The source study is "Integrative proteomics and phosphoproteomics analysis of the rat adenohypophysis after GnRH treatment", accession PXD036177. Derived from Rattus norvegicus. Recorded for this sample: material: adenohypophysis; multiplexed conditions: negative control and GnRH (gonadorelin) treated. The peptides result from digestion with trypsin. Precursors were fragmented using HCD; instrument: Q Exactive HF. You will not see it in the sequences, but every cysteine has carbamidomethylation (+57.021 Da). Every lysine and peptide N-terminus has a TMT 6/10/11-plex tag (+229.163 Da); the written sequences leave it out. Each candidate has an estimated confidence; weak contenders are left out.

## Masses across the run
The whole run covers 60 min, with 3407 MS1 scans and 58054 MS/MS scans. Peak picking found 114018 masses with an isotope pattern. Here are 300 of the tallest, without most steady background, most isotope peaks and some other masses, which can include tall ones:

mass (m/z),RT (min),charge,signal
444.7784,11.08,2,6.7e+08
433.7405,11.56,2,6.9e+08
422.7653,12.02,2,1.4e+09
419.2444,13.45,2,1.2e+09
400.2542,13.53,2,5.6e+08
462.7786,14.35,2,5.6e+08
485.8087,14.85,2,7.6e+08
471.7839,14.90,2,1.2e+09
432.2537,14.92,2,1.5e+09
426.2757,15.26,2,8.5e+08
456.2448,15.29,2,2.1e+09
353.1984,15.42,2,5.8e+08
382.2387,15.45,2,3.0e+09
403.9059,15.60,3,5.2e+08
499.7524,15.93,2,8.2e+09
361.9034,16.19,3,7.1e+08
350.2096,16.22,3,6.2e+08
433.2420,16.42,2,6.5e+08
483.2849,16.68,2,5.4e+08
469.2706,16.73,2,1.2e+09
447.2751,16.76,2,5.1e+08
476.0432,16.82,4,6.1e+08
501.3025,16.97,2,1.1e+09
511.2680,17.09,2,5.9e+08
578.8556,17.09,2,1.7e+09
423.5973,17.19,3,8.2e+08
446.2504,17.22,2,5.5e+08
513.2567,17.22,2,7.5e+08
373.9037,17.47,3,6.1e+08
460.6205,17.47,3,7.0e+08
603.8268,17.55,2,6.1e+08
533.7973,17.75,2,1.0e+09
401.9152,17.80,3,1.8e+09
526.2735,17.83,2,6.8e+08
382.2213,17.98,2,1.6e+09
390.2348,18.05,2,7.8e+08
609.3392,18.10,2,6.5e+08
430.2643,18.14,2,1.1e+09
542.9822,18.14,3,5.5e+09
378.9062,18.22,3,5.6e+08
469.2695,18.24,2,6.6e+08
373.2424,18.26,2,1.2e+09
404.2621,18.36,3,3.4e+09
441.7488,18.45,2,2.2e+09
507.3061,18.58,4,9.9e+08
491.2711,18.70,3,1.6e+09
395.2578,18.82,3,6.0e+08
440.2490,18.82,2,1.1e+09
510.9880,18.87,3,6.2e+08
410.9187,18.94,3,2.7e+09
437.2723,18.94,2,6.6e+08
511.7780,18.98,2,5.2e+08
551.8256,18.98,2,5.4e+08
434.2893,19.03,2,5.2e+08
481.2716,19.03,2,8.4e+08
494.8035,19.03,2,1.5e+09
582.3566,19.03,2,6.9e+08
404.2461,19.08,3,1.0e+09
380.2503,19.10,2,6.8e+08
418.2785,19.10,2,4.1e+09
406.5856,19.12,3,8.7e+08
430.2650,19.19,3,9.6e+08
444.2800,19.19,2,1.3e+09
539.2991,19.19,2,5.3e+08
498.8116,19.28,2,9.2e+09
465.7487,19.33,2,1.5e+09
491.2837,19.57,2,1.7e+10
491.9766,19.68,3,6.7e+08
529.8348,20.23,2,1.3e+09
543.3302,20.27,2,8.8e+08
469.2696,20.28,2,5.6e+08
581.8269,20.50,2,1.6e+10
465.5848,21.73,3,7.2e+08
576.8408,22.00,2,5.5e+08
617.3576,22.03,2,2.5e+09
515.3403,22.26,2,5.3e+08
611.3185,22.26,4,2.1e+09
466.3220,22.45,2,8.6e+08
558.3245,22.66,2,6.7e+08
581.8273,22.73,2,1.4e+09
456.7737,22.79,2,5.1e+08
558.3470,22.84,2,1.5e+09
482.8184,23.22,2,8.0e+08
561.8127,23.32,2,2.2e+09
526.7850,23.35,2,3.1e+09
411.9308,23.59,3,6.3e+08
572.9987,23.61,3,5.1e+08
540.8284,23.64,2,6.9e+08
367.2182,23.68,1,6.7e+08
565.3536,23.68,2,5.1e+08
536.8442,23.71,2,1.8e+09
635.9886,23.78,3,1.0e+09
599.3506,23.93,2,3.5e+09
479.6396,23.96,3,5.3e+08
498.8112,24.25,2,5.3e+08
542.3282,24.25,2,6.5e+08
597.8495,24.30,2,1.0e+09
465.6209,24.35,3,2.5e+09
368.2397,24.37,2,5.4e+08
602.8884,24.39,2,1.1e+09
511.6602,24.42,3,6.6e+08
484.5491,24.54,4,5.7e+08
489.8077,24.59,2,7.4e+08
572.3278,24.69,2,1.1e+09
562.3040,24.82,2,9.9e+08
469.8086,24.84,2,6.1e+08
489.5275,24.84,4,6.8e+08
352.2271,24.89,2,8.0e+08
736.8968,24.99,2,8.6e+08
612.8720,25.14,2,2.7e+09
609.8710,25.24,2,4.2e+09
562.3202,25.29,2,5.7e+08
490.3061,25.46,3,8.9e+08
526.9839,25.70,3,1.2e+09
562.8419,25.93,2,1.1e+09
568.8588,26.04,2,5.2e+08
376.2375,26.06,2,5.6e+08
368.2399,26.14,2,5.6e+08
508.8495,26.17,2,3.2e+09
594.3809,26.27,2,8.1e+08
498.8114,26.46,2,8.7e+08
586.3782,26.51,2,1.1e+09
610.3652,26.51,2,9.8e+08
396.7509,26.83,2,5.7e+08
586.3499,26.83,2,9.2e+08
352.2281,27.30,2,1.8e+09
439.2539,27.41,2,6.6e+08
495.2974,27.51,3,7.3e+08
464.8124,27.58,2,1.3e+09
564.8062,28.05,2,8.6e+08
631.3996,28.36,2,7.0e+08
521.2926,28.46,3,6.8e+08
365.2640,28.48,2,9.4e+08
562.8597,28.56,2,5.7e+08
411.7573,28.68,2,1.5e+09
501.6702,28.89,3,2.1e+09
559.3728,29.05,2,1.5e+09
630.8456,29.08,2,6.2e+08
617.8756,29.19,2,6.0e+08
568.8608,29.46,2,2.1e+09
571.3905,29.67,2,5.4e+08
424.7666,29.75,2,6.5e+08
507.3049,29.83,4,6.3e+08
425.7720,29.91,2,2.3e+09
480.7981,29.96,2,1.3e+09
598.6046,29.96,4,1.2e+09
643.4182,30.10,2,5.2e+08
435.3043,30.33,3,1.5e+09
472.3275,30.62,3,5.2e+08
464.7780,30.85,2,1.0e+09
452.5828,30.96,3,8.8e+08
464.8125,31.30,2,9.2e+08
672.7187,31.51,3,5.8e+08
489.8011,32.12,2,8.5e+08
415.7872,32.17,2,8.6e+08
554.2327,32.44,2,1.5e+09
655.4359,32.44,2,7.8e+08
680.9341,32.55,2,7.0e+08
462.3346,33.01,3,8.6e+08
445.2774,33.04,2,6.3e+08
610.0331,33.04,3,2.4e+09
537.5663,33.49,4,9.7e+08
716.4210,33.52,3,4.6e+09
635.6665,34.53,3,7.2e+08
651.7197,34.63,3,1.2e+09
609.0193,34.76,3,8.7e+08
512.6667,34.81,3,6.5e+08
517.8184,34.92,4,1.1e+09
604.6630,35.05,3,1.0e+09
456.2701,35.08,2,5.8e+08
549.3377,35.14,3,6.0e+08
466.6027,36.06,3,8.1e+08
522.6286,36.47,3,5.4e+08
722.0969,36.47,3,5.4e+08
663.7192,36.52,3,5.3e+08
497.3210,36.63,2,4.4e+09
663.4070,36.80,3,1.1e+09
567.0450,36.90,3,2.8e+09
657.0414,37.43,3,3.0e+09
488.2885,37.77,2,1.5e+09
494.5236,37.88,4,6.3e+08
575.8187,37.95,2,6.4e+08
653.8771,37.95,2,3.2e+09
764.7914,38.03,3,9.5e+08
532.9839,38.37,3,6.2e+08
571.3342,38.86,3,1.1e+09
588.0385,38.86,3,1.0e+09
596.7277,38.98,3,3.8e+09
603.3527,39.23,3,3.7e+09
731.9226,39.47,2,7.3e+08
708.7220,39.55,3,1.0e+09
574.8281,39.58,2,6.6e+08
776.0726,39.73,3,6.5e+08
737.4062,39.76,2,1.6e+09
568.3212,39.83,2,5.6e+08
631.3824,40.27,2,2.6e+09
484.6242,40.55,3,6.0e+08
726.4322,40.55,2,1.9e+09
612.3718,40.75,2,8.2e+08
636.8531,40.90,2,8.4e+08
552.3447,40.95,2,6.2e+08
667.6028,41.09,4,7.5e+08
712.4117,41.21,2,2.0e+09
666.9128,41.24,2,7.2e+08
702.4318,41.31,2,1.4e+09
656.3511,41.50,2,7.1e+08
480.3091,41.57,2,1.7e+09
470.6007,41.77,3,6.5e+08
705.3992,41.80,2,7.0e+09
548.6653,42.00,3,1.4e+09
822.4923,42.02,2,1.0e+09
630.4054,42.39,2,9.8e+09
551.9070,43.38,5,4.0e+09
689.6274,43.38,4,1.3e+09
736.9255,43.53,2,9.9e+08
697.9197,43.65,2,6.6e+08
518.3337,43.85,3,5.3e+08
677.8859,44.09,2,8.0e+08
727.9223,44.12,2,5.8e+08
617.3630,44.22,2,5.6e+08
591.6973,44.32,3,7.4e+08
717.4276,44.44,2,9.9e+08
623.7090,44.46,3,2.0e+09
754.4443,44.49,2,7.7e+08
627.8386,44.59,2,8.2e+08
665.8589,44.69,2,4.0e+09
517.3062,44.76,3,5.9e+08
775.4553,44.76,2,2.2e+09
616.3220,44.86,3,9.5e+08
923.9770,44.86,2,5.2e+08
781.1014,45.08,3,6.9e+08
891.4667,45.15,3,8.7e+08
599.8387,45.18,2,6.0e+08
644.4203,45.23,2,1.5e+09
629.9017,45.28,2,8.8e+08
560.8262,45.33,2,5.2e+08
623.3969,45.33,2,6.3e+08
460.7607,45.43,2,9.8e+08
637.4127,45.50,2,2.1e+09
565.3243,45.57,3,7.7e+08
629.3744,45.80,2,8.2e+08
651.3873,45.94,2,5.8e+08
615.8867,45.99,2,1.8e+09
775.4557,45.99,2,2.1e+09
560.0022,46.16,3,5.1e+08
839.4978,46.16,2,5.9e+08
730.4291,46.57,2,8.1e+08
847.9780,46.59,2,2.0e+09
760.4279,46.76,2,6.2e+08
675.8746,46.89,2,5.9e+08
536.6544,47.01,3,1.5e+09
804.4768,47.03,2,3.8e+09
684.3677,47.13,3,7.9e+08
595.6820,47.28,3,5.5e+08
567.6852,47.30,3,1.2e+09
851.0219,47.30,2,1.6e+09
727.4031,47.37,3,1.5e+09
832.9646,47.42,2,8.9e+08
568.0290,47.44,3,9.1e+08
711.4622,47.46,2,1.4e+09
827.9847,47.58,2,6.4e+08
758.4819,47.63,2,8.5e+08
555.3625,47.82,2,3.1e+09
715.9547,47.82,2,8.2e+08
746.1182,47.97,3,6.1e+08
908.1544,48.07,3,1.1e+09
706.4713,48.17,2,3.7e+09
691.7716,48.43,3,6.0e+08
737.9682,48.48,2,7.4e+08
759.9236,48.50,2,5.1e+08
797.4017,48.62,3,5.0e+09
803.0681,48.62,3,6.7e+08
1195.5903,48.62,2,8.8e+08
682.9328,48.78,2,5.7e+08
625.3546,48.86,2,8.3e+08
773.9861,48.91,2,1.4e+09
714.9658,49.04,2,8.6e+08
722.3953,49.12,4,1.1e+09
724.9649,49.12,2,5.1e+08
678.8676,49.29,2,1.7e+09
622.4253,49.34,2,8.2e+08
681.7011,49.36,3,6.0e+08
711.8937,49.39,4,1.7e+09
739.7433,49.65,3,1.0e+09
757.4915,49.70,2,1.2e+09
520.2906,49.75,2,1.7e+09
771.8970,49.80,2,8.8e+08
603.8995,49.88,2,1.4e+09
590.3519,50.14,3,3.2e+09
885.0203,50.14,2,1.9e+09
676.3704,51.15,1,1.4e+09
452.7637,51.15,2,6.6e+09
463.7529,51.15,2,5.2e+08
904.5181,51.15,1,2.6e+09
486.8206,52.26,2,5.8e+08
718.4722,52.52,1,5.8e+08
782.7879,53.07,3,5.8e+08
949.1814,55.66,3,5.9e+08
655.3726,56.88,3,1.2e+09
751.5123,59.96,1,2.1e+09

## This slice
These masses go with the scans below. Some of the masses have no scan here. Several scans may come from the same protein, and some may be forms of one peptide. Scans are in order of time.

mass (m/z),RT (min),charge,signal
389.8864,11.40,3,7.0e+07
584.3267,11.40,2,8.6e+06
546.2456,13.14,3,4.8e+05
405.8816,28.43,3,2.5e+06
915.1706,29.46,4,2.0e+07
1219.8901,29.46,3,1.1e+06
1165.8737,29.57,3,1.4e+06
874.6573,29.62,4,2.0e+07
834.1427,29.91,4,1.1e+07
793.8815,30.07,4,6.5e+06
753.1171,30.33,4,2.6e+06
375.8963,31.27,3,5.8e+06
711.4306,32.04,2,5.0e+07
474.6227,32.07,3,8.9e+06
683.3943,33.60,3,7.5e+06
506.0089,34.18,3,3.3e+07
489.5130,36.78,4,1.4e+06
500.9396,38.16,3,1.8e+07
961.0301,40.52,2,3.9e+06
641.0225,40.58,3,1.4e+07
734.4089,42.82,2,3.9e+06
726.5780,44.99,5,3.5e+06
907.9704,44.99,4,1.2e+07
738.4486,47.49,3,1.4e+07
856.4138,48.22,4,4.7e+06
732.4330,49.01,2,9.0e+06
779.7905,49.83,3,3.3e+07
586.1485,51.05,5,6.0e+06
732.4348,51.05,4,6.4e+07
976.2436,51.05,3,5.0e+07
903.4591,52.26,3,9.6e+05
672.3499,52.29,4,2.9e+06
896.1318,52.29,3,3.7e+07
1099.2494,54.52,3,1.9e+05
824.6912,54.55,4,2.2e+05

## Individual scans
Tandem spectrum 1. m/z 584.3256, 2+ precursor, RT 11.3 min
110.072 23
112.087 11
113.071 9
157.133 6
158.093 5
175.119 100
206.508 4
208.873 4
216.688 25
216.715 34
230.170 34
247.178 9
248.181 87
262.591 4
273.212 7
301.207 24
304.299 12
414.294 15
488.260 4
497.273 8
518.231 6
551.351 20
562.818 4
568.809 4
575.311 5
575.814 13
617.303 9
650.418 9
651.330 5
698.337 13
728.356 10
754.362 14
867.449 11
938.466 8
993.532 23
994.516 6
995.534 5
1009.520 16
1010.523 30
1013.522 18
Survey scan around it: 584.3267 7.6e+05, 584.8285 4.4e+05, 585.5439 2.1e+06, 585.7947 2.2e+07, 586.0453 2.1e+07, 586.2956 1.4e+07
Annotated peaks:
175.119 y1
518.231 y4
617.303 y5
754.362 y6
867.449 y7
301.207 b1
414.294 b2
551.351 b3
650.418 b4
993.532 b7
497.273 b7^2
158.093 y1-17
488.260 b7-18^2
273.212 a1
575.311 prec-18^2
575.814 prec-17^2
110.072 immonium H
112.087 immonium R-17
230.170 intact tag
Rank 1: ALHVNNDR
Certainty: 0.99
Not ruled out: none
Protein: Pre-mRNA-processing-splicing factor 8 (Prpf8, G3V6H2)

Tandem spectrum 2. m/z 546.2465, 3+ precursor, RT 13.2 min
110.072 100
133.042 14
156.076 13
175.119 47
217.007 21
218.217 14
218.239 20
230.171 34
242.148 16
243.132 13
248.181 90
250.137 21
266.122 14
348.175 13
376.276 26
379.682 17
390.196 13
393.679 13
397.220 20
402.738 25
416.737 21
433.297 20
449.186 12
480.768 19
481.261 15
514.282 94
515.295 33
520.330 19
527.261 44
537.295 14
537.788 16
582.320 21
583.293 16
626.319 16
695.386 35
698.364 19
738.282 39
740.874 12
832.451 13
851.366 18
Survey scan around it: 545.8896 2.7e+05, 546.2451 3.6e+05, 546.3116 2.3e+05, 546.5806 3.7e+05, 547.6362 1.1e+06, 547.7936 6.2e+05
Annotated peaks:
175.119 y1
449.186 y3
738.282 y6
851.366 y7
390.196 b1
527.261 b2
626.319 b3
393.679 b4^2
110.072 immonium H
133.042 immonium C(cam)
230.171 intact tag
Rank 1: CHVCISSDNCR
Certainty: 0.99
Not ruled out: none
Protein: Lymphocyte antigen 6 family member D (Ly6d, D3ZF96)

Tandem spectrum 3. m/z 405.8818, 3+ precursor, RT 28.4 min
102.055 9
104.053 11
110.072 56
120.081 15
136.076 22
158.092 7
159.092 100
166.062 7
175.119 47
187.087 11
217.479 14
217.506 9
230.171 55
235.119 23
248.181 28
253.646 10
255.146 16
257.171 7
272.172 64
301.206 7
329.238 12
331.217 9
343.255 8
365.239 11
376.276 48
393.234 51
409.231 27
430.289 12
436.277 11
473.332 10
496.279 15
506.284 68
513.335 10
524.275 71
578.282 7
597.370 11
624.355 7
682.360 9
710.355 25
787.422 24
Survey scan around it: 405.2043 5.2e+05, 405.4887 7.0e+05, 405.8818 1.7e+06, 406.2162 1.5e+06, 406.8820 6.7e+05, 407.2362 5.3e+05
Annotated peaks:
175.119 y1
272.172 y2
409.231 y3
506.284 y4
253.646 y4^2
393.234 b1
524.275 b2
710.355 b3
158.092 y1-17
255.146 y2-17
365.239 a1
496.279 a2
682.360 a3
235.119 int(PH)
104.053 immonium M
110.072 immonium H
136.076 immonium Y
159.092 immonium W
230.171 intact tag
Rank 1: YMWPHPR
Certainty: 0.99
Not ruled out: none
Protein: Ab2-450 (Man2b2, Q7TP34)

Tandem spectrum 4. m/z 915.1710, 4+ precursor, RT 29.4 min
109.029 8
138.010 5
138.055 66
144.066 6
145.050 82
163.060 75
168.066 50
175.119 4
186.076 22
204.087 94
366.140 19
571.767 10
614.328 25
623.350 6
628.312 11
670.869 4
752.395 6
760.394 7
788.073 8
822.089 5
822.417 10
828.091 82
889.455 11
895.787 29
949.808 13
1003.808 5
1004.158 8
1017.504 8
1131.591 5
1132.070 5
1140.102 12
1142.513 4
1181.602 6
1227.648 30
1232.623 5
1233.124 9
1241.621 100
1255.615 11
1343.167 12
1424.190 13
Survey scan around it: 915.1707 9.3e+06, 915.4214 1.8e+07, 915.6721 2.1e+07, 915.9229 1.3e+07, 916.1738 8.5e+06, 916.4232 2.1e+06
Annotated peaks:
175.119 y1
623.350 y5
752.395 y6
889.455 y7
1017.504 y8
1227.648 y10
614.328 y10^2
670.869 y11^2
138.055 HexNAc fragment oxonium
144.066 HexNAc fragment oxonium
168.066 HexNAc-2H2O oxonium
186.076 HexNAc-H2O oxonium
204.087 HexNAc oxonium
366.140 HexHexNAc oxonium
760.394 Y0^3
828.091 Y1^3
895.787 Y2^3
949.808 Y3^3
1003.808 Y4^3
1140.102 Y0^2
1241.621 Y1^2
1343.167 Y2^2
1424.190 Y3^2
Rank 1: HEN[Glycan:HexNAc2Hex6]NTNLPIQHEFSLTR
Certainty: 0.90
Not ruled out: none
Protein: Thy-1 membrane glycoprotein (Thy1, P01830)

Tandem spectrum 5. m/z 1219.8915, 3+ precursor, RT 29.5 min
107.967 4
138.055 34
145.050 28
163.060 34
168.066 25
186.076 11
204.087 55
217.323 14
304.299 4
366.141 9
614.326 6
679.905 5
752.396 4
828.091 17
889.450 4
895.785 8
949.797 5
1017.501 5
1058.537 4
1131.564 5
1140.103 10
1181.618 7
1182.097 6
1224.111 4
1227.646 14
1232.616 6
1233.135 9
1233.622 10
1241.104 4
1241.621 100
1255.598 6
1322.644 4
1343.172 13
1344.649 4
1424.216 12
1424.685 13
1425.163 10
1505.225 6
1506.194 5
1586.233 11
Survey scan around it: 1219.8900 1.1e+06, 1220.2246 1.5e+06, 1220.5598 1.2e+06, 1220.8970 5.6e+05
Annotated peaks:
752.396 y6
889.450 y7
1017.501 y8
1227.646 y10
614.326 y10^2
1131.564 b8-18
138.055 HexNAc fragment oxonium
168.066 HexNAc-2H2O oxonium
186.076 HexNAc-H2O oxonium
204.087 HexNAc oxonium
366.141 HexHexNAc oxonium
828.091 Y1^3
895.785 Y2^3
949.797 Y3^3
1241.621 Y1^2
1343.172 Y2^2
1505.225 Y4^2
1586.233 Y5^2
Rank 1: HEN[Glycan:HexNAc2Hex6]NTNLPIQHEFSLTR
Certainty: 0.90
Not ruled out: none
Protein: Thy-1 membrane glycoprotein (Thy1, P01830)

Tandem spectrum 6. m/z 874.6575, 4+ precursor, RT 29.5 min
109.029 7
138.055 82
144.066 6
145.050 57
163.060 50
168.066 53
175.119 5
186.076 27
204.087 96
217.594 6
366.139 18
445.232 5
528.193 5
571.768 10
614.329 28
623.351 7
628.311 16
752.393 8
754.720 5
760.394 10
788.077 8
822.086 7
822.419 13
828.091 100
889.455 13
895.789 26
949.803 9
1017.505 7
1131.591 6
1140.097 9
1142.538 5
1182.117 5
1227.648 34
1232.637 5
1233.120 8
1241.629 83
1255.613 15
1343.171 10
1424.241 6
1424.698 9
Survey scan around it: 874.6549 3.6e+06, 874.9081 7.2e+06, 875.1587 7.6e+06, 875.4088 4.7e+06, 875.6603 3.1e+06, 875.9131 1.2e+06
Annotated peaks:
175.119 y1
623.351 y5
752.393 y6
889.455 y7
445.232 y7^2
1017.505 y8
1227.648 y10
614.329 y10^2
138.055 HexNAc fragment oxonium
144.066 HexNAc fragment oxonium
168.066 HexNAc-2H2O oxonium
186.076 HexNAc-H2O oxonium
204.087 HexNAc oxonium
366.139 HexHexNAc oxonium
528.193 Hex2HexNAc oxonium
760.394 Y0^3
828.091 Y1^3
895.789 Y2^3
949.803 Y3^3
1140.097 Y0^2
1241.629 Y1^2
1343.171 Y2^2
Rank 1: HEN[Glycan:HexNAc2Hex5]NTNLPIQHEFSLTR
Certainty: 0.90
Not ruled out: none
Protein: Thy-1 membrane glycoprotein (Thy1, P01830)

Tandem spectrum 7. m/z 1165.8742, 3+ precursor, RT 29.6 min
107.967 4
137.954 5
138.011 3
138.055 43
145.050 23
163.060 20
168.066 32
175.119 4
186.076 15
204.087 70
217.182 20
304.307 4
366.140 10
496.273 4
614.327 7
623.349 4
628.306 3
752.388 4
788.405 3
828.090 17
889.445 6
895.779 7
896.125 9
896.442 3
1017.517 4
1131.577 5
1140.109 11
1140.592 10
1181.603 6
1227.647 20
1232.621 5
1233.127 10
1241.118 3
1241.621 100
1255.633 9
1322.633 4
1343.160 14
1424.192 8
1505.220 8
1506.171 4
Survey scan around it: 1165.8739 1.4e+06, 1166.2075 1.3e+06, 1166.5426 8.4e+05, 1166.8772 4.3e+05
Annotated peaks:
175.119 y1
623.349 y5
752.388 y6
889.445 y7
1017.517 y8
1227.647 y10
614.327 y10^2
496.273 b2
1131.577 b8-18
138.055 HexNAc fragment oxonium
168.066 HexNAc-2H2O oxonium
186.076 HexNAc-H2O oxonium
204.087 HexNAc oxonium
366.140 HexHexNAc oxonium
828.090 Y1^3
895.779 Y2^3
1140.109 Y0^2
1241.621 Y1^2
1343.160 Y2^2
1424.192 Y3^2
1505.220 Y4^2
Rank 1: HEN[Glycan:HexNAc2Hex5]NTNLPIQHEFSLTR
Certainty: 0.90
Not ruled out: none
Protein: Thy-1 membrane glycoprotein (Thy1, P01830)

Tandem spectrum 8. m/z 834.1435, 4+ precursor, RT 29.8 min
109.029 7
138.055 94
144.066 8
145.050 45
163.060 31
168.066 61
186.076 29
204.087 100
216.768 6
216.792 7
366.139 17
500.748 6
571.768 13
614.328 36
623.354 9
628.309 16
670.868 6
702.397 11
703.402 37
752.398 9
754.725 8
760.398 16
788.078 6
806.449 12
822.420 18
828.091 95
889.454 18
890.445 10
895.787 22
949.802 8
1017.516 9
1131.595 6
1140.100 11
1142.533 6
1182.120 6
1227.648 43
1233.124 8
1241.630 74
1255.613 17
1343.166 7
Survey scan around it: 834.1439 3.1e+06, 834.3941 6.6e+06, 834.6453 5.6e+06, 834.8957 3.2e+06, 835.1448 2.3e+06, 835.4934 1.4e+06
Annotated peaks:
623.354 y5
752.398 y6
889.454 y7
1017.516 y8
1227.648 y10
614.328 y10^2
670.868 y11^2
500.748 y8-17^2
1131.595 b8-18
138.055 HexNAc fragment oxonium
144.066 HexNAc fragment oxonium
168.066 HexNAc-2H2O oxonium
186.076 HexNAc-H2O oxonium
204.087 HexNAc oxonium
366.139 HexHexNAc oxonium
760.398 Y0^3
828.091 Y1^3
895.787 Y2^3
949.802 Y3^3
1140.100 Y0^2
1241.630 Y1^2
1343.166 Y2^2
Rank 1: HEN[Glycan:HexNAc2Hex4]NTNLPIQHEFSLTR
Certainty: 0.90
Not ruled out: none
Protein: Thy-1 membrane glycoprotein (Thy1, P01830)

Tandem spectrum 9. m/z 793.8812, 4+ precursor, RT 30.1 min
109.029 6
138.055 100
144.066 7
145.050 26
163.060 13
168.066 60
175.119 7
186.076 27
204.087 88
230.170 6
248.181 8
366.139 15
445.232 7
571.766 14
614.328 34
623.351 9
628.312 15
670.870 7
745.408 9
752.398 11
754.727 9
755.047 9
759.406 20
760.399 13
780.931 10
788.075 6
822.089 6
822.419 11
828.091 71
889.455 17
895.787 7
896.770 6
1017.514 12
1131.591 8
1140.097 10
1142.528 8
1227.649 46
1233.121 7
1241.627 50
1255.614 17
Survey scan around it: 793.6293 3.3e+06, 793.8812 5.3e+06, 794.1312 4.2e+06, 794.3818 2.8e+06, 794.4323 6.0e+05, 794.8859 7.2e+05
Annotated peaks:
175.119 y1
623.351 y5
752.398 y6
889.455 y7
445.232 y7^2
1017.514 y8
1227.649 y10
614.328 y10^2
670.870 y11^2
138.055 HexNAc fragment oxonium
144.066 HexNAc fragment oxonium
168.066 HexNAc-2H2O oxonium
186.076 HexNAc-H2O oxonium
204.087 HexNAc oxonium
366.139 HexHexNAc oxonium
760.399 Y0^3
828.091 Y1^3
895.787 Y2^3
1140.097 Y0^2
1241.627 Y1^2
230.170 intact tag
Rank 1: HEN[Glycan:HexNAc2Hex3]NTNLPIQHEFSLTR as its M+1 isotope
Certainty: 0.90
Not ruled out: none
Protein: Thy-1 membrane glycoprotein (Thy1, P01830)

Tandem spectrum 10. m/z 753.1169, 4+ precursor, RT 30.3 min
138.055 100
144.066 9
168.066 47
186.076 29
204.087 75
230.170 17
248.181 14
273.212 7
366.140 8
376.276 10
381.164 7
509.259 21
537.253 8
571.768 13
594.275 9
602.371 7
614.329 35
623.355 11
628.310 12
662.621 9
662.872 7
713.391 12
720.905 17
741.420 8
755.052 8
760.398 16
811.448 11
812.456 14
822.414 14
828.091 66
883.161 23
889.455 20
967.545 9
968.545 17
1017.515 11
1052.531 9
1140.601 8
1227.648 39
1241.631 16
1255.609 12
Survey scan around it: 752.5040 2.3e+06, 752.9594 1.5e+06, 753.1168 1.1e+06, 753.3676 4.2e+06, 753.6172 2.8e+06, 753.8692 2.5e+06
Annotated peaks:
623.355 y5
889.455 y7
1017.515 y8
509.259 y8^2
1227.648 y10
614.329 y10^2
1052.531 b7
138.055 HexNAc fragment oxonium
144.066 HexNAc fragment oxonium
168.066 HexNAc-2H2O oxonium
186.076 HexNAc-H2O oxonium
204.087 HexNAc oxonium
366.140 HexHexNAc oxonium
760.398 Y0^3
828.091 Y1^3
1241.631 Y1^2
230.170 intact tag
Rank 1: HEN[Glycan:HexNAc2Hex2]NTNLPIQHEFSLTR
Certainty: 0.90
Not ruled out: none
Protein: Thy-1 membrane glycoprotein (Thy1, P01830)

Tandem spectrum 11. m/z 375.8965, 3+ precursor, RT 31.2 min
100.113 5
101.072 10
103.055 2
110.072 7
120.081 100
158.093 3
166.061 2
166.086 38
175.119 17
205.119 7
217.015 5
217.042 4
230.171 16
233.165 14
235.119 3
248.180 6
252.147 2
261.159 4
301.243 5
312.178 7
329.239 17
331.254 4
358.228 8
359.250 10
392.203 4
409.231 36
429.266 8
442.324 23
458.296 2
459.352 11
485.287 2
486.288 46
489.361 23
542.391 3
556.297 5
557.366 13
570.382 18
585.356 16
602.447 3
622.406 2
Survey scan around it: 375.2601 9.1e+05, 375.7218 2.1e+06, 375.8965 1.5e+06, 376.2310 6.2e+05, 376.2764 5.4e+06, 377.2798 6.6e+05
Annotated peaks:
175.119 y1
312.178 y2
409.231 y3
205.119 y3^2
556.297 y4
329.239 b1
442.324 b2
570.382 b3
158.093 y1-17
392.203 y3-17
301.243 a1
542.391 a3
235.119 int(PH)
101.072 immonium Q
110.072 immonium H
120.081 immonium F
230.171 intact tag
Rank 1: VLQFPHR
Certainty: 0.99
Not ruled out: none
Protein: Grifin (Grifin, O88644)

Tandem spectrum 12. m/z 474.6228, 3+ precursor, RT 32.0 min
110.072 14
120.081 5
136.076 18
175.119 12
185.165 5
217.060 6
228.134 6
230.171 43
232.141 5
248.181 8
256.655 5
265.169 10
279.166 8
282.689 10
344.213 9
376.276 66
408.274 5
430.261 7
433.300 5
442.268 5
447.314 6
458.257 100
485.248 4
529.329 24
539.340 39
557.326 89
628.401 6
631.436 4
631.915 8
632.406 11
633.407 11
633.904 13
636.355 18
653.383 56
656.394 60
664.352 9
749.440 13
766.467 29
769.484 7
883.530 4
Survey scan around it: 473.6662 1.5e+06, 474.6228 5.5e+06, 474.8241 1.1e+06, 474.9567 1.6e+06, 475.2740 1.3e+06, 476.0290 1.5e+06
Annotated peaks:
376.276 y1
539.340 y2
653.383 y3
766.467 y4
344.213 b1
458.257 b2
557.326 b3
656.394 b4
769.484 b5
883.530 b6
636.355 y3-17
749.440 y4-17
430.261 a2
529.329 a3
628.401 a4
228.134 int(IN)
136.076 immonium Y
230.171 intact tag
Rank 1: NNVVINYK
Certainty: 0.99
Not ruled out: none
Protein: Pre-mRNA-processing-splicing factor 8 (Prpf8, G3V6H2)

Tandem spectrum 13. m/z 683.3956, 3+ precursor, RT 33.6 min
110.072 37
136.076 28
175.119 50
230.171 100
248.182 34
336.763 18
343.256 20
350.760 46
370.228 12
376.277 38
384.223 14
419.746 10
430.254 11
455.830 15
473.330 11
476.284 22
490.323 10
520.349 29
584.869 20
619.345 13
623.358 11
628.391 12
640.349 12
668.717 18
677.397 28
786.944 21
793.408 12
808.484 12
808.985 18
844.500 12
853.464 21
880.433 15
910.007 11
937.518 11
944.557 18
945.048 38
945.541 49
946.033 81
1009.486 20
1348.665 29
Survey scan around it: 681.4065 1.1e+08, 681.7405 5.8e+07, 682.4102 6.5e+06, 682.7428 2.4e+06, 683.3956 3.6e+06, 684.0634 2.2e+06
Annotated peaks:
175.119 y1
476.284 y4
793.408 y7
880.433 y8
1009.486 y9
1348.665 y12
853.464 y13^2
343.256 b1
350.760 b2^2
455.830 b4^2
520.349 b5^2
584.869 b6^2
628.391 b7^2
786.944 b10^2
677.397 prec-18^3
230.171 intact tag
Rank 1: LKPLEESSTETSLR
Certainty: 0.99
Not ruled out: none
Protein: Solute carrier family 7 (Cationic amino acid transporter, y+ system), member 4 (Slc7a4, F7FP86)

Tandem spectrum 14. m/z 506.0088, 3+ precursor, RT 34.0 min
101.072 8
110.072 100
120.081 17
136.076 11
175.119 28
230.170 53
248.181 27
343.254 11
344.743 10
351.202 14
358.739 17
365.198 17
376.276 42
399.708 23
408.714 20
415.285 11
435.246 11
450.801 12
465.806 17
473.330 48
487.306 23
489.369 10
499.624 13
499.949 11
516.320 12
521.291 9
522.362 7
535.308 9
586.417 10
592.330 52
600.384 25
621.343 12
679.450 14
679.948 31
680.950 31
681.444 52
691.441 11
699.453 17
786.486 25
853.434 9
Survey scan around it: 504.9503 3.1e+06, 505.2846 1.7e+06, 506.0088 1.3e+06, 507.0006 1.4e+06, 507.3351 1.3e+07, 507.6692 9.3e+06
Annotated peaks:
376.276 y1
473.330 y2
586.417 y3
344.743 b2^2
465.806 b4^2
230.170 intact tag
Rank 1: TKLELPK
Certainty: 0.90
Not ruled out: none
Protein: Plasminogen receptor (KT) (Plgrkt, D4ACN8)

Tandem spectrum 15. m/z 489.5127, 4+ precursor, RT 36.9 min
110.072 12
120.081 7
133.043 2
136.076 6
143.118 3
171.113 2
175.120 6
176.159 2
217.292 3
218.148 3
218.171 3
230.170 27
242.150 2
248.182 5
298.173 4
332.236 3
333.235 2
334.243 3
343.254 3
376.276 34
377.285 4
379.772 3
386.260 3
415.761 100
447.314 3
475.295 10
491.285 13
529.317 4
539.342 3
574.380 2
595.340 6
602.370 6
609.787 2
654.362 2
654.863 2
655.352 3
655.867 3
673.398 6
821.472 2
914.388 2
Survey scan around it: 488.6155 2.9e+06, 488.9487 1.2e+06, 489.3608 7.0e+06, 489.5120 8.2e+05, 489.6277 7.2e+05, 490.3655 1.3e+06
Annotated peaks:
175.120 y1
914.388 y7
602.370 b4
574.380 a4
110.072 immonium H
133.043 immonium C(cam)
230.170 intact tag
Rank 1: TTGLVGLAVCDTPHER
Certainty: 0.60
Not ruled out: none
Protein: NADH dehydrogenase [ubiquinone] 1 alpha subcomplex subunit 5 (Ndufa5, Q63362), if the peptide is right

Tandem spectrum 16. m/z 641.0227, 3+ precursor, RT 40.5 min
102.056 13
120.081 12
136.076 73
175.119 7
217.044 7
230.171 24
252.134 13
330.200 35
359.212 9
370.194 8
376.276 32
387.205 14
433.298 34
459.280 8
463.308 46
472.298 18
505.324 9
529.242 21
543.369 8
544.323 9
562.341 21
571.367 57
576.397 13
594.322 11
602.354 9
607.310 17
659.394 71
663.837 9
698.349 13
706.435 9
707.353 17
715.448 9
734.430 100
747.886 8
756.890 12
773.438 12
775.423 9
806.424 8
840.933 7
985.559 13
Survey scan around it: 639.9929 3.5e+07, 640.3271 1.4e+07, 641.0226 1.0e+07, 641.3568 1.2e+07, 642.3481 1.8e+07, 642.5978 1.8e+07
Annotated peaks:
376.276 y1
433.298 y2
562.341 y3
659.394 y4
330.200 y4^2
773.438 y5
594.322 y9^2
359.212 b1
472.298 b2
571.367 b3
734.430 b4
985.559 b7
543.369 a3
706.435 a4
252.134 int(PPG)
529.242 int(PPGYN)
102.056 immonium E
136.076 immonium Y
230.171 intact tag
Rank 1: ELVYPPGYNPEGK
Certainty: 0.99
Not ruled out: none
Protein: X-ray repair cross-complementing protein 6 (G22p1, Q8VIB1)

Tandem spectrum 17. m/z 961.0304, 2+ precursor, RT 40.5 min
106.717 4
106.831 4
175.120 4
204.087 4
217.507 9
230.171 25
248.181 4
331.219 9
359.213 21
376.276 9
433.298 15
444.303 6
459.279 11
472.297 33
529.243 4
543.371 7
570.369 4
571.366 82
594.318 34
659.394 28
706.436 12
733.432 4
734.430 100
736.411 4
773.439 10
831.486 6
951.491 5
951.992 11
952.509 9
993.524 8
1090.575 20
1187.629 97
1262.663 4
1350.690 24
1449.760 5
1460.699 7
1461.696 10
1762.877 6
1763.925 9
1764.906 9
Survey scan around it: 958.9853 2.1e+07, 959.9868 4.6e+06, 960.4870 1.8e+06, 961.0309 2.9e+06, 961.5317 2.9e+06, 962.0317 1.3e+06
The same neutral mass as scan 16, at another charge and at about the same time. Shared peaks include that scan's b2, b3, b4, y1, y2, y4, y5 and y9^2.
Annotated peaks:
376.276 y1
433.298 y2
659.394 y4
773.439 y5
993.524 y7
1090.575 y8
1187.629 y9
594.318 y9^2
1350.690 y10
1449.760 y11
359.213 b1
472.297 b2
571.366 b3
734.430 b4
831.486 b5
1262.663 b9
331.219 a1
444.303 a2
543.371 a3
706.436 a4
952.509 prec-17^2
529.243 int(PPGYN)
230.171 intact tag
Rank 1: ELVYPPGYNPEGK
Certainty: 0.99
Not ruled out: none
Protein: X-ray repair cross-complementing protein 6 (G22p1, Q8VIB1)

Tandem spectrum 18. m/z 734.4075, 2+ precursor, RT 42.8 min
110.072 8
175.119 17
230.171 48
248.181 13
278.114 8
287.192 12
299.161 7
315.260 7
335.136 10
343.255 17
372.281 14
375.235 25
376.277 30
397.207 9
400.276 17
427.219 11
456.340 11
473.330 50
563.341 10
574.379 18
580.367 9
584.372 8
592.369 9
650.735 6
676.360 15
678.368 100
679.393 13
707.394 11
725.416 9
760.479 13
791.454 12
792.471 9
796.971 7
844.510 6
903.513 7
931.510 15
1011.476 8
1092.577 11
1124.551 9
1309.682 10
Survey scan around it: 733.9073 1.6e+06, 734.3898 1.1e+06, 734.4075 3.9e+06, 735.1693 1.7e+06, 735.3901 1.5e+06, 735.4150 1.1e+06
Annotated peaks:
175.119 y1
375.235 y3
676.360 y6
1011.476 y9
1124.551 y10
343.255 b1
456.340 b2
791.454 b5
1092.577 b8
315.260 a1
230.171 intact tag
Rank 1: LLYGDSVDSLR as its M+1 isotope
Certainty: 0.99
Not ruled out: none
Protein: Unc-80 homolog, NALCN channel complex subunit (Unc80, D3ZXX3)

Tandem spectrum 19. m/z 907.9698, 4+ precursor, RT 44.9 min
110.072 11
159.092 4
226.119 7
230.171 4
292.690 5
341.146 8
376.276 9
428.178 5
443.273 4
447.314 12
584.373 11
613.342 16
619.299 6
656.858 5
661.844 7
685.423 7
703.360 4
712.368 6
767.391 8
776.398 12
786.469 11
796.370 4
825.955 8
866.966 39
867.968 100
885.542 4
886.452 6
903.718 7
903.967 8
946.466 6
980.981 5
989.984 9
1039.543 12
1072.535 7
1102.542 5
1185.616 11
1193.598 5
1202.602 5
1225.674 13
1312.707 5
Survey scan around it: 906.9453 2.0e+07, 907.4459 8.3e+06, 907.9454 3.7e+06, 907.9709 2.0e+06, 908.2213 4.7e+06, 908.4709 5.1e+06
Annotated peaks:
376.276 y1
447.314 y2
584.373 y3
292.690 y3^2
685.423 y4
786.469 y5
885.542 y6
443.273 y6^2
1225.674 y9
613.342 y9^2
1312.707 y10
656.858 y10^2
825.955 y13^2
1039.543 y17^2
619.299 b3
886.452 b6
1072.535 b7
1185.616 b8
661.844 b9^2
712.368 b10^2
776.398 b11^2
946.466 b14^2
989.984 b15^2
1102.542 b17^2
1202.602 b19^2
703.360 b10-18^2
767.391 b11-18^2
980.981 b15-18^2
1193.598 b19-18^2
903.718 prec-17^4
226.119 int(QP)
341.146 int(PNE)
428.178 int(PNES)
110.072 immonium H
159.092 immonium W
230.171 intact tag
903.967 prec-17^4 iso1
Rank 1: EMEPLGWIHTQPNESPQLSPQDVTTHAK
Certainty: 0.99
Not ruled out: none
Protein: Pre-mRNA-processing-splicing factor 8 (Prpf8, G3V6H2)

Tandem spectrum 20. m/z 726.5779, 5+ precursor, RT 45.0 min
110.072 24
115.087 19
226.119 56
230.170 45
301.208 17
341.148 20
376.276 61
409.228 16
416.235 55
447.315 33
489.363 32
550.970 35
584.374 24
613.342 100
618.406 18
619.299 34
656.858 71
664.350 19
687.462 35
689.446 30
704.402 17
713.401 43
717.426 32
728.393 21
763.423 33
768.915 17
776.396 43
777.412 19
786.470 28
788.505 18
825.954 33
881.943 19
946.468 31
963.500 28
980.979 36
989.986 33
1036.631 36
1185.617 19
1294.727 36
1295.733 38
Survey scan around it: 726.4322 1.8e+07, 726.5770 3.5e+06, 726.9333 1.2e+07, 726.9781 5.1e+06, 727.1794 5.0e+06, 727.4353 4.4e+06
Same neutral mass as scan 19, at another charge and at about the same time. The peaks in common include scan 19's b15^2, y1, y2, y3, y5, y9^2, y10^2 and y13^2.
Annotated peaks:
376.276 y1
447.315 y2
584.374 y3
786.470 y5
613.342 y9^2
409.228 y9^3
656.858 y10^2
713.401 y11^2
825.954 y13^2
550.970 y13^3
619.299 b3
1185.617 b8
776.396 b11^2
881.943 b13^2
946.468 b14^2
989.986 b15^2
704.402 y11-18^2
768.915 y12-17^2
980.979 b15-18^2
226.119 int(QP)
341.148 int(PNE)
110.072 immonium H
230.170 intact tag
Rank 1: EMEPLGWIHTQPNESPQLSPQDVTTHAK
Certainty: 0.90
Not ruled out: none
Protein: Pre-mRNA-processing-splicing factor 8 (Prpf8, G3V6H2)

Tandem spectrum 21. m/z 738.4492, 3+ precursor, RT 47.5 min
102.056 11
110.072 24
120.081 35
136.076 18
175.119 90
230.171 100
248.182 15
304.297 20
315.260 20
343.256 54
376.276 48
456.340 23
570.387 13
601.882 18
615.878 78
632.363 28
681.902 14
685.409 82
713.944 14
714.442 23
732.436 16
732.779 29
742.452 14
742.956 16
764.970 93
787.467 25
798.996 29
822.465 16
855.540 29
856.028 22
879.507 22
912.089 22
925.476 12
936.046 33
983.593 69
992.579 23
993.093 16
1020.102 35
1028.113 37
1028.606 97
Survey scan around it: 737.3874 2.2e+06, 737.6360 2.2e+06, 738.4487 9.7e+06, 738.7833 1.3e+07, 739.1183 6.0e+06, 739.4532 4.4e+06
Annotated peaks:
175.119 y1
787.467 y7
983.593 y9
714.442 y11^2
764.970 y12^2
879.507 y14^2
936.046 y15^2
343.256 b1
456.340 b2
570.387 b3
685.409 b4
615.878 b7^2
713.944 b9^2
742.452 b10^2
798.996 b11^2
855.540 b12^2
912.089 b13^2
1020.102 b15^2
315.260 a1
732.436 prec-18^3
732.779 prec-17^3
102.056 immonium E
230.171 intact tag
742.956 b10^2 iso1
Rank 1: LLNDTSKPVGLLLSER
Certainty: 0.99
Not ruled out: none
Protein: BRCA2 and CDKN1A interacting protein (Bccip, D3ZB65)

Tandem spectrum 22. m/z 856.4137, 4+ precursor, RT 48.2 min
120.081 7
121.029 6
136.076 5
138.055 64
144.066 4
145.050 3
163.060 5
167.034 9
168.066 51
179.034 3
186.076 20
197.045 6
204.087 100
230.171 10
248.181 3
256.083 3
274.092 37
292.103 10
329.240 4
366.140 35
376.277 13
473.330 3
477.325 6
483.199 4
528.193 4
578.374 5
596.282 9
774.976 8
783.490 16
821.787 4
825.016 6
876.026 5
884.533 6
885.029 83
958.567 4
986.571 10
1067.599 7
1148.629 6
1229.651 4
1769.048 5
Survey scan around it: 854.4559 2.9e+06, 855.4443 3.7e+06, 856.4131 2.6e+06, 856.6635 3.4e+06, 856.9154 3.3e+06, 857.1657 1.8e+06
Annotated peaks:
376.277 y1
477.325 y2
578.374 y3
329.240 b1
138.055 HexNAc fragment oxonium
144.066 HexNAc fragment oxonium
168.066 HexNAc-2H2O oxonium
186.076 HexNAc-H2O oxonium
204.087 HexNAc oxonium
274.092 NeuAc-H2O oxonium
292.103 NeuAc oxonium
366.140 HexHexNAc oxonium
528.193 Hex2HexNAc oxonium
783.490 Y0^2
885.029 Y1^2
986.571 Y2^2
1067.599 Y3^2
1148.629 Y4^2
1229.651 Y5^2
1769.048 Y1
120.081 immonium F
230.171 intact tag
Rank 1: VLTLAN[Glycan:HexNAc3Hex5Fuc1NeuAc1]FTTK
Certainty: 0.90
Not ruled out: none
Protein: Thy-1 membrane glycoprotein (Thy1, P01830)

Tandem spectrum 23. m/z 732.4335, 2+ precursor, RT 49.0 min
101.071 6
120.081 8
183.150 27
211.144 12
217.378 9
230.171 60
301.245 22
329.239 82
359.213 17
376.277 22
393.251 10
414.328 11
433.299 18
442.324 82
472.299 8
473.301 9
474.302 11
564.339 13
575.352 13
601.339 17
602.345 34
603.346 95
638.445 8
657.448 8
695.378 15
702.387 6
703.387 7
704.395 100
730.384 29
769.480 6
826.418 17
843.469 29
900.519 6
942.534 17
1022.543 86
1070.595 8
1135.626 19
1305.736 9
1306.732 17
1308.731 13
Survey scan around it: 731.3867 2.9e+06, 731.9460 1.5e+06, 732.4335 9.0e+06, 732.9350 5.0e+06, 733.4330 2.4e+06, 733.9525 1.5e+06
Annotated peaks:
376.277 y1
433.299 y2
564.339 y3
695.378 y4
826.418 y5
1022.543 y7
1135.626 y8
329.239 b1
442.324 b2
638.445 b4
769.480 b5
900.519 b6
301.245 a1
414.328 a2
183.150 int(IP-28)
211.144 int(IP)
230.171 intact tag
Rank 1: VIPVMMMGK
Certainty: 0.99
Not ruled out: none
Protein: Adenosine 3'-phospho 5'-phosphosulfate transporter 1 (Slc35b2, F7FLA1)

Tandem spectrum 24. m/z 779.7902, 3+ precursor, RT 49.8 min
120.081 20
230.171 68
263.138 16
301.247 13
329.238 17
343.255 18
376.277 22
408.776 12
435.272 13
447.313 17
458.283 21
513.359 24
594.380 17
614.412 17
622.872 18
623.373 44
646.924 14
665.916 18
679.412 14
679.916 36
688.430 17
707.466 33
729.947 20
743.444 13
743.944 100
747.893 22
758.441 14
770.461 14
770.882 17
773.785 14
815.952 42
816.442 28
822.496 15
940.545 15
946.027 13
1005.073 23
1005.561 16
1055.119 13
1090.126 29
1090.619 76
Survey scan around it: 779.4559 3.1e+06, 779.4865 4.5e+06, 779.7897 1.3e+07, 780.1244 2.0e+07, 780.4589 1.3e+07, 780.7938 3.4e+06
Annotated peaks:
376.277 y1
447.313 y2
594.380 y3
707.466 y4
822.496 y5
646.924 y7^2
940.545 y12^2
1005.073 y13^2
329.238 b1
458.283 b2
758.441 b9^2
815.952 b10^2
946.027 b12^2
301.247 a1
773.785 prec-18^3
120.081 immonium F
230.171 intact tag
Rank 1: VELSEEELKDLFAK
Certainty: 0.99
Not ruled out: none
Protein: X-ray repair cross-complementing protein 6 (G22p1, Q8VIB1)

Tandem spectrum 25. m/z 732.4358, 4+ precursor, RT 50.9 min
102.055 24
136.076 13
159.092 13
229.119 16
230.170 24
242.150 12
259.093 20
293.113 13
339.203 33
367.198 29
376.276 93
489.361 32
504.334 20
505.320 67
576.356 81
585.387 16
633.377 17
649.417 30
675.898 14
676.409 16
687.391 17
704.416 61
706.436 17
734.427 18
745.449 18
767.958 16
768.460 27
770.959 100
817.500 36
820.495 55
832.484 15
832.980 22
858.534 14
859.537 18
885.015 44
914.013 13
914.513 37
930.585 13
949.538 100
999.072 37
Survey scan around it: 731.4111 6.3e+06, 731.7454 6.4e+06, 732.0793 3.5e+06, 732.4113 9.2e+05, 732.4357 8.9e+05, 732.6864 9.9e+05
Annotated peaks:
376.276 y1
505.320 y2
576.356 y3
704.416 y4
817.500 y5
930.585 y6
585.387 b6^2
649.417 b7^2
706.436 b9^2
770.959 b10^2
820.495 b11^2
885.015 b12^2
949.538 b13^2
999.072 b14^2
687.391 y4-17
229.119 int(EV)
242.150 int(LQ)
259.093 int(EE)
102.055 immonium E
230.170 intact tag
Rank 1: KLENLLQGGEVEEVILQAEK
Certainty: 0.99
Not ruled out: none
Protein: NADH dehydrogenase [ubiquinone] 1 alpha subcomplex subunit 5 (Ndufa5, Q63362)

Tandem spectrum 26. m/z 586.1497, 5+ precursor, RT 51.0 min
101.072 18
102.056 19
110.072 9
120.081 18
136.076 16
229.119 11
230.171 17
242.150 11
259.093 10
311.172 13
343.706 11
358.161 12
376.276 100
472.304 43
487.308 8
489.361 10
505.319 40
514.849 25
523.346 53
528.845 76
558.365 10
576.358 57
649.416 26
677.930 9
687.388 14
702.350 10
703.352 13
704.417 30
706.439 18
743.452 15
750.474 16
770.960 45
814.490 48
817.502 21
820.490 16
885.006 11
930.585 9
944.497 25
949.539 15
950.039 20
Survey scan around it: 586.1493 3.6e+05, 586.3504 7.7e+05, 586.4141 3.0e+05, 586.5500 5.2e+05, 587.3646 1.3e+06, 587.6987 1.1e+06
The same neutral mass as scan 25, in a different charge state and at about the same time. Recurring here: scan 25's b12^2, b13^2, y1, y2, y3, y4, y5 and y6.
Annotated peaks:
376.276 y1
505.319 y2
576.358 y3
704.417 y4
817.502 y5
930.585 y6
472.304 b4^2
528.845 b5^2
649.416 b7^2
677.930 b8^2
706.439 b9^2
770.960 b10^2
820.490 b11^2
885.006 b12^2
949.539 b13^2
487.308 y2-18
687.388 y4-17
343.706 y4-18^2
229.119 int(EV)
242.150 int(LQ)
259.093 int(EE)
358.161 int(EVE)
101.072 immonium Q
102.056 immonium E
230.171 intact tag
950.039 b13^2 iso1
Rank 1: KLENLLQGGEVEEVILQAEK
Certainty: 0.99
Not ruled out: none
Protein: NADH dehydrogenase [ubiquinone] 1 alpha subcomplex subunit 5 (Ndufa5, Q63362)

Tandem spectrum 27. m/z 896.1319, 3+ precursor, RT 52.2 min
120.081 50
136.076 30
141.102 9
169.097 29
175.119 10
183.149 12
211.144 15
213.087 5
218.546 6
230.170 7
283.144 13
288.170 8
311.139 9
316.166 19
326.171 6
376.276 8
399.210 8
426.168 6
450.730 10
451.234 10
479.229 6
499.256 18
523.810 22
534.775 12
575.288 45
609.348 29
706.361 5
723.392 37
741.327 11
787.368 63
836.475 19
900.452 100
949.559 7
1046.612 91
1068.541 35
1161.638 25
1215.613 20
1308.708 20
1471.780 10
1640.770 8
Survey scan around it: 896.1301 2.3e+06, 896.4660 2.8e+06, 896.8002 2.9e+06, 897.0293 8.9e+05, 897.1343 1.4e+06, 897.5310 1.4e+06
Annotated peaks:
175.119 y1
399.210 y3
609.348 y5
723.392 y6
836.475 y7
949.559 y8
1046.612 y9
523.810 y9^2
1161.638 y10
1308.708 y11
1471.780 y12
575.288 b3
787.368 b5
900.452 b6
1068.541 b8
1215.613 b9
1640.770 b12
706.361 y6-17
141.102 int(PA-28)
169.097 int(PA)
183.149 int(LP-28)
211.144 int(LP)
213.087 int(DP)
283.144 int(FY-28)
311.139 int(FY)
316.166 int(PAF)
326.171 int(PDL)
426.168 int(YFD)
479.229 int(PAFY)
741.327 int(PAFYFD)
120.081 immonium F
136.076 immonium Y
230.170 intact tag
Rank 1: TEDPDLPAFYFDPLINPISHR
Certainty: 0.99
Not ruled out: none
Protein: Pre-mRNA-processing-splicing factor 8 (Prpf8, G3V6H2)

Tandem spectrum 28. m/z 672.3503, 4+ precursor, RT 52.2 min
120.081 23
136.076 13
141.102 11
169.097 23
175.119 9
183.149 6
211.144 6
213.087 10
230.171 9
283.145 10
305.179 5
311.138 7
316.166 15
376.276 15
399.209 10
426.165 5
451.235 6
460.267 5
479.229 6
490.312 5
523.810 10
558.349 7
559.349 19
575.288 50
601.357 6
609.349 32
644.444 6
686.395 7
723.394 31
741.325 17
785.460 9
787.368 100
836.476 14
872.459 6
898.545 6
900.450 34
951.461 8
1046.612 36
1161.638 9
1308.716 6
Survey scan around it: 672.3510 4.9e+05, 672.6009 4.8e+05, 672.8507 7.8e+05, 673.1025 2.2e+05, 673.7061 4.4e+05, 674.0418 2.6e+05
The same neutral mass as scan 27, at another charge and at about the same time. Recurring here: that scan's y3, y5, y6, y7, y9, y9^2, y10 and y11.
Annotated peaks:
175.119 y1
399.209 y3
609.349 y5
305.179 y5^2
723.394 y6
836.476 y7
1046.612 y9
523.810 y9^2
1161.638 y10
1308.716 y11
575.288 b3
787.368 b5
900.450 b6
872.459 a6
141.102 int(PA-28)
169.097 int(PA)
183.149 int(LP-28)
211.144 int(LP)
213.087 int(DP)
283.145 int(FY-28)
311.138 int(FY)
316.166 int(PAF)
426.165 int(YFD)
479.229 int(PAFY)
741.325 int(PAFYFD)
120.081 immonium F
136.076 immonium Y
230.171 intact tag
Rank 1: TEDPDLPAFYFDPLINPISHR
Certainty: 0.99
Not ruled out: none
Protein: Pre-mRNA-processing-splicing factor 8 (Prpf8, G3V6H2)

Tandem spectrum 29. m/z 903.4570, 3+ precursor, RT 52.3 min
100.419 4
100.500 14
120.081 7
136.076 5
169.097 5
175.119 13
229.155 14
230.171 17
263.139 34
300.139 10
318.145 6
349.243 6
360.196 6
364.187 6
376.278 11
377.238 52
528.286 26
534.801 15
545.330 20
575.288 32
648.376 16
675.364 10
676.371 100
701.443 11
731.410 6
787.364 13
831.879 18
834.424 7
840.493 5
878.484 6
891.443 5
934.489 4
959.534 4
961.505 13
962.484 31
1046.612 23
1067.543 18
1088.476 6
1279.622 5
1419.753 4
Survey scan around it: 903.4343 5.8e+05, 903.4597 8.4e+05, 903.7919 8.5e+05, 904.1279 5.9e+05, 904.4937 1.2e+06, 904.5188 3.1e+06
Annotated peaks:
175.119 y1
1046.612 y9
961.505 y16^2
1067.543 y18^2
575.288 b3
787.364 b5
120.081 immonium F
136.076 immonium Y
230.171 intact tag
Rank 1: TEDPDLPAFYFDPLINPISHR with a sodium ion in place of a proton (+21.982 Da); the site is not settled
Certainty: 0.40
Not ruled out: none
Protein: Pre-mRNA-processing-splicing factor 8 (Prpf8, G3V6H2), if the peptide is right

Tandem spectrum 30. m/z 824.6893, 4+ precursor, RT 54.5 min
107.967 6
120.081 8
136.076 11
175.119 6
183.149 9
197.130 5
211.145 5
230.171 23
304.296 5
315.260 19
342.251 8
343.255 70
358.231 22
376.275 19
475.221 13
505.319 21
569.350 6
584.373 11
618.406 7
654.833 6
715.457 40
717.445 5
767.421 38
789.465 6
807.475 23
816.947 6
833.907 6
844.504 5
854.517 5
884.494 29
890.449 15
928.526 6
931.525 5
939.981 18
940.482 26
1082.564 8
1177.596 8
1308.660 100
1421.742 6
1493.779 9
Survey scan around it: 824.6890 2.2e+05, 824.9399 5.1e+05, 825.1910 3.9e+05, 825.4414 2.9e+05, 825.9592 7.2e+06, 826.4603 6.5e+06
Annotated peaks:
376.275 y1
505.319 y2
618.406 y3
715.457 y4
358.231 y4^2
844.504 y5
833.907 b12^2
890.449 b13^2
939.981 b14^2
475.221 int(PVYD)
120.081 immonium F
136.076 immonium Y
230.171 intact tag
940.482 b14^2 iso1
Rank 1: EVGIEFM[Oxidation]DLYSHLVPVYDVEPLEK
Certainty: 0.90
Not ruled out: none
Protein: Pre-mRNA-processing-splicing factor 8 (Prpf8, G3V6H2)

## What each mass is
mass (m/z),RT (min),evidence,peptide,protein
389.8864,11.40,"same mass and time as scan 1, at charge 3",ALHVNNDR,Prpf8
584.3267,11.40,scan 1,ALHVNNDR,Prpf8
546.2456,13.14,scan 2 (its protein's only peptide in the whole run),CHVCISSDNCR,Ly6d (rests on one peptide)
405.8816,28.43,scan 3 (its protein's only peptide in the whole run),YMWPHPR,Man2b2 (rests on one peptide)
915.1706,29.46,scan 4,HEN[Glycan:HexNAc2Hex6]NTNLPIQHEFSLTR,Thy1
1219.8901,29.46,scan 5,HEN[Glycan:HexNAc2Hex6]NTNLPIQHEFSLTR,Thy1
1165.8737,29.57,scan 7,HEN[Glycan:HexNAc2Hex5]NTNLPIQHEFSLTR,Thy1
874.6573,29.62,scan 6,HEN[Glycan:HexNAc2Hex5]NTNLPIQHEFSLTR,Thy1
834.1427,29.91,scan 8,HEN[Glycan:HexNAc2Hex4]NTNLPIQHEFSLTR,Thy1
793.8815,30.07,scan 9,HEN[Glycan:HexNAc2Hex3]NTNLPIQHEFSLTR as its M+1 isotope,Thy1
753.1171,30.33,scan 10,HEN[Glycan:HexNAc2Hex2]NTNLPIQHEFSLTR,Thy1
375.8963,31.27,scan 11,VLQFPHR,Grifin
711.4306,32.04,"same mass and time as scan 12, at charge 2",NNVVINYK,Prpf8
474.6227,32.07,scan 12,NNVVINYK,Prpf8
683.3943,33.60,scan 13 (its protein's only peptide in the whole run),LKPLEESSTETSLR,Slc7a4 (rests on one peptide)
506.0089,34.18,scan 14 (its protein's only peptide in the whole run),TKLELPK,Plgrkt (rests on one peptide)
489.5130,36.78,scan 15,TTGLVGLAVCDTPHER (uncertain),"Ndufa5, if the peptide is right"
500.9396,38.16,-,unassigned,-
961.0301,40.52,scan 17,ELVYPPGYNPEGK,G22p1
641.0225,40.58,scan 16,ELVYPPGYNPEGK,G22p1
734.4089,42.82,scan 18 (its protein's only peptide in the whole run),LLYGDSVDSLR as its M+1 isotope,Unc80 (rests on one peptide)
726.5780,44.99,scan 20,EMEPLGWIHTQPNESPQLSPQDVTTHAK,Prpf8
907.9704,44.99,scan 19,EMEPLGWIHTQPNESPQLSPQDVTTHAK,Prpf8
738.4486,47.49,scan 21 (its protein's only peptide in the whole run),LLNDTSKPVGLLLSER,Bccip (rests on one peptide)
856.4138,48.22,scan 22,VLTLAN[Glycan:HexNAc3Hex5Fuc1NeuAc1]FTTK,Thy1
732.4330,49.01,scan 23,VIPVMMMGK,Slc35b2
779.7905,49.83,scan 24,VELSEEELKDLFAK,G22p1
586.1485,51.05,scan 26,KLENLLQGGEVEEVILQAEK,Ndufa5
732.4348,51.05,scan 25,KLENLLQGGEVEEVILQAEK,Ndufa5
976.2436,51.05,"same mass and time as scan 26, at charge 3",KLENLLQGGEVEEVILQAEK,Ndufa5
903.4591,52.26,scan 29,TEDPDLPAFYFDPLINPISHR with a sodium ion in place of a proton (+21.982 Da); the site is not settled (only a guess),"Prpf8, if the peptide is right"
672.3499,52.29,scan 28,TEDPDLPAFYFDPLINPISHR,Prpf8
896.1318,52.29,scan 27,TEDPDLPAFYFDPLINPISHR,Prpf8
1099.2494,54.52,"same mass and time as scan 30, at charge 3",EVGIEFM[Oxidation]DLYSHLVPVYDVEPLEK,Prpf8
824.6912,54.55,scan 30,EVGIEFM[Oxidation]DLYSHLVPVYDVEPLEK,Prpf8

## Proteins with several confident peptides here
- Scans 1, 12, 19, 20, 27, 28 and 30: 5 peptides of Pre-mRNA-processing-splicing factor 8 (Prpf8, G3V6H2). These scans cover residues 342-362, 893-916, 1013-1020, 1942-1949 and 2171-2198 of its 2335 residues. Scan 29 may belong here too.
- Scans 4, 5, 6, 7, 8, 9, 10 and 22: 2 peptides of Thy-1 membrane glycoprotein (Thy1, P01830). These scans cover residues 40-56 and 88-97 of its 161 residues.
- Scans 16, 17 and 24: 2 peptides of X-ray repair cross-complementing protein 6 (G22p1, Q8VIB1). These scans cover residues 525-537 and 555-568 of its 609 residues.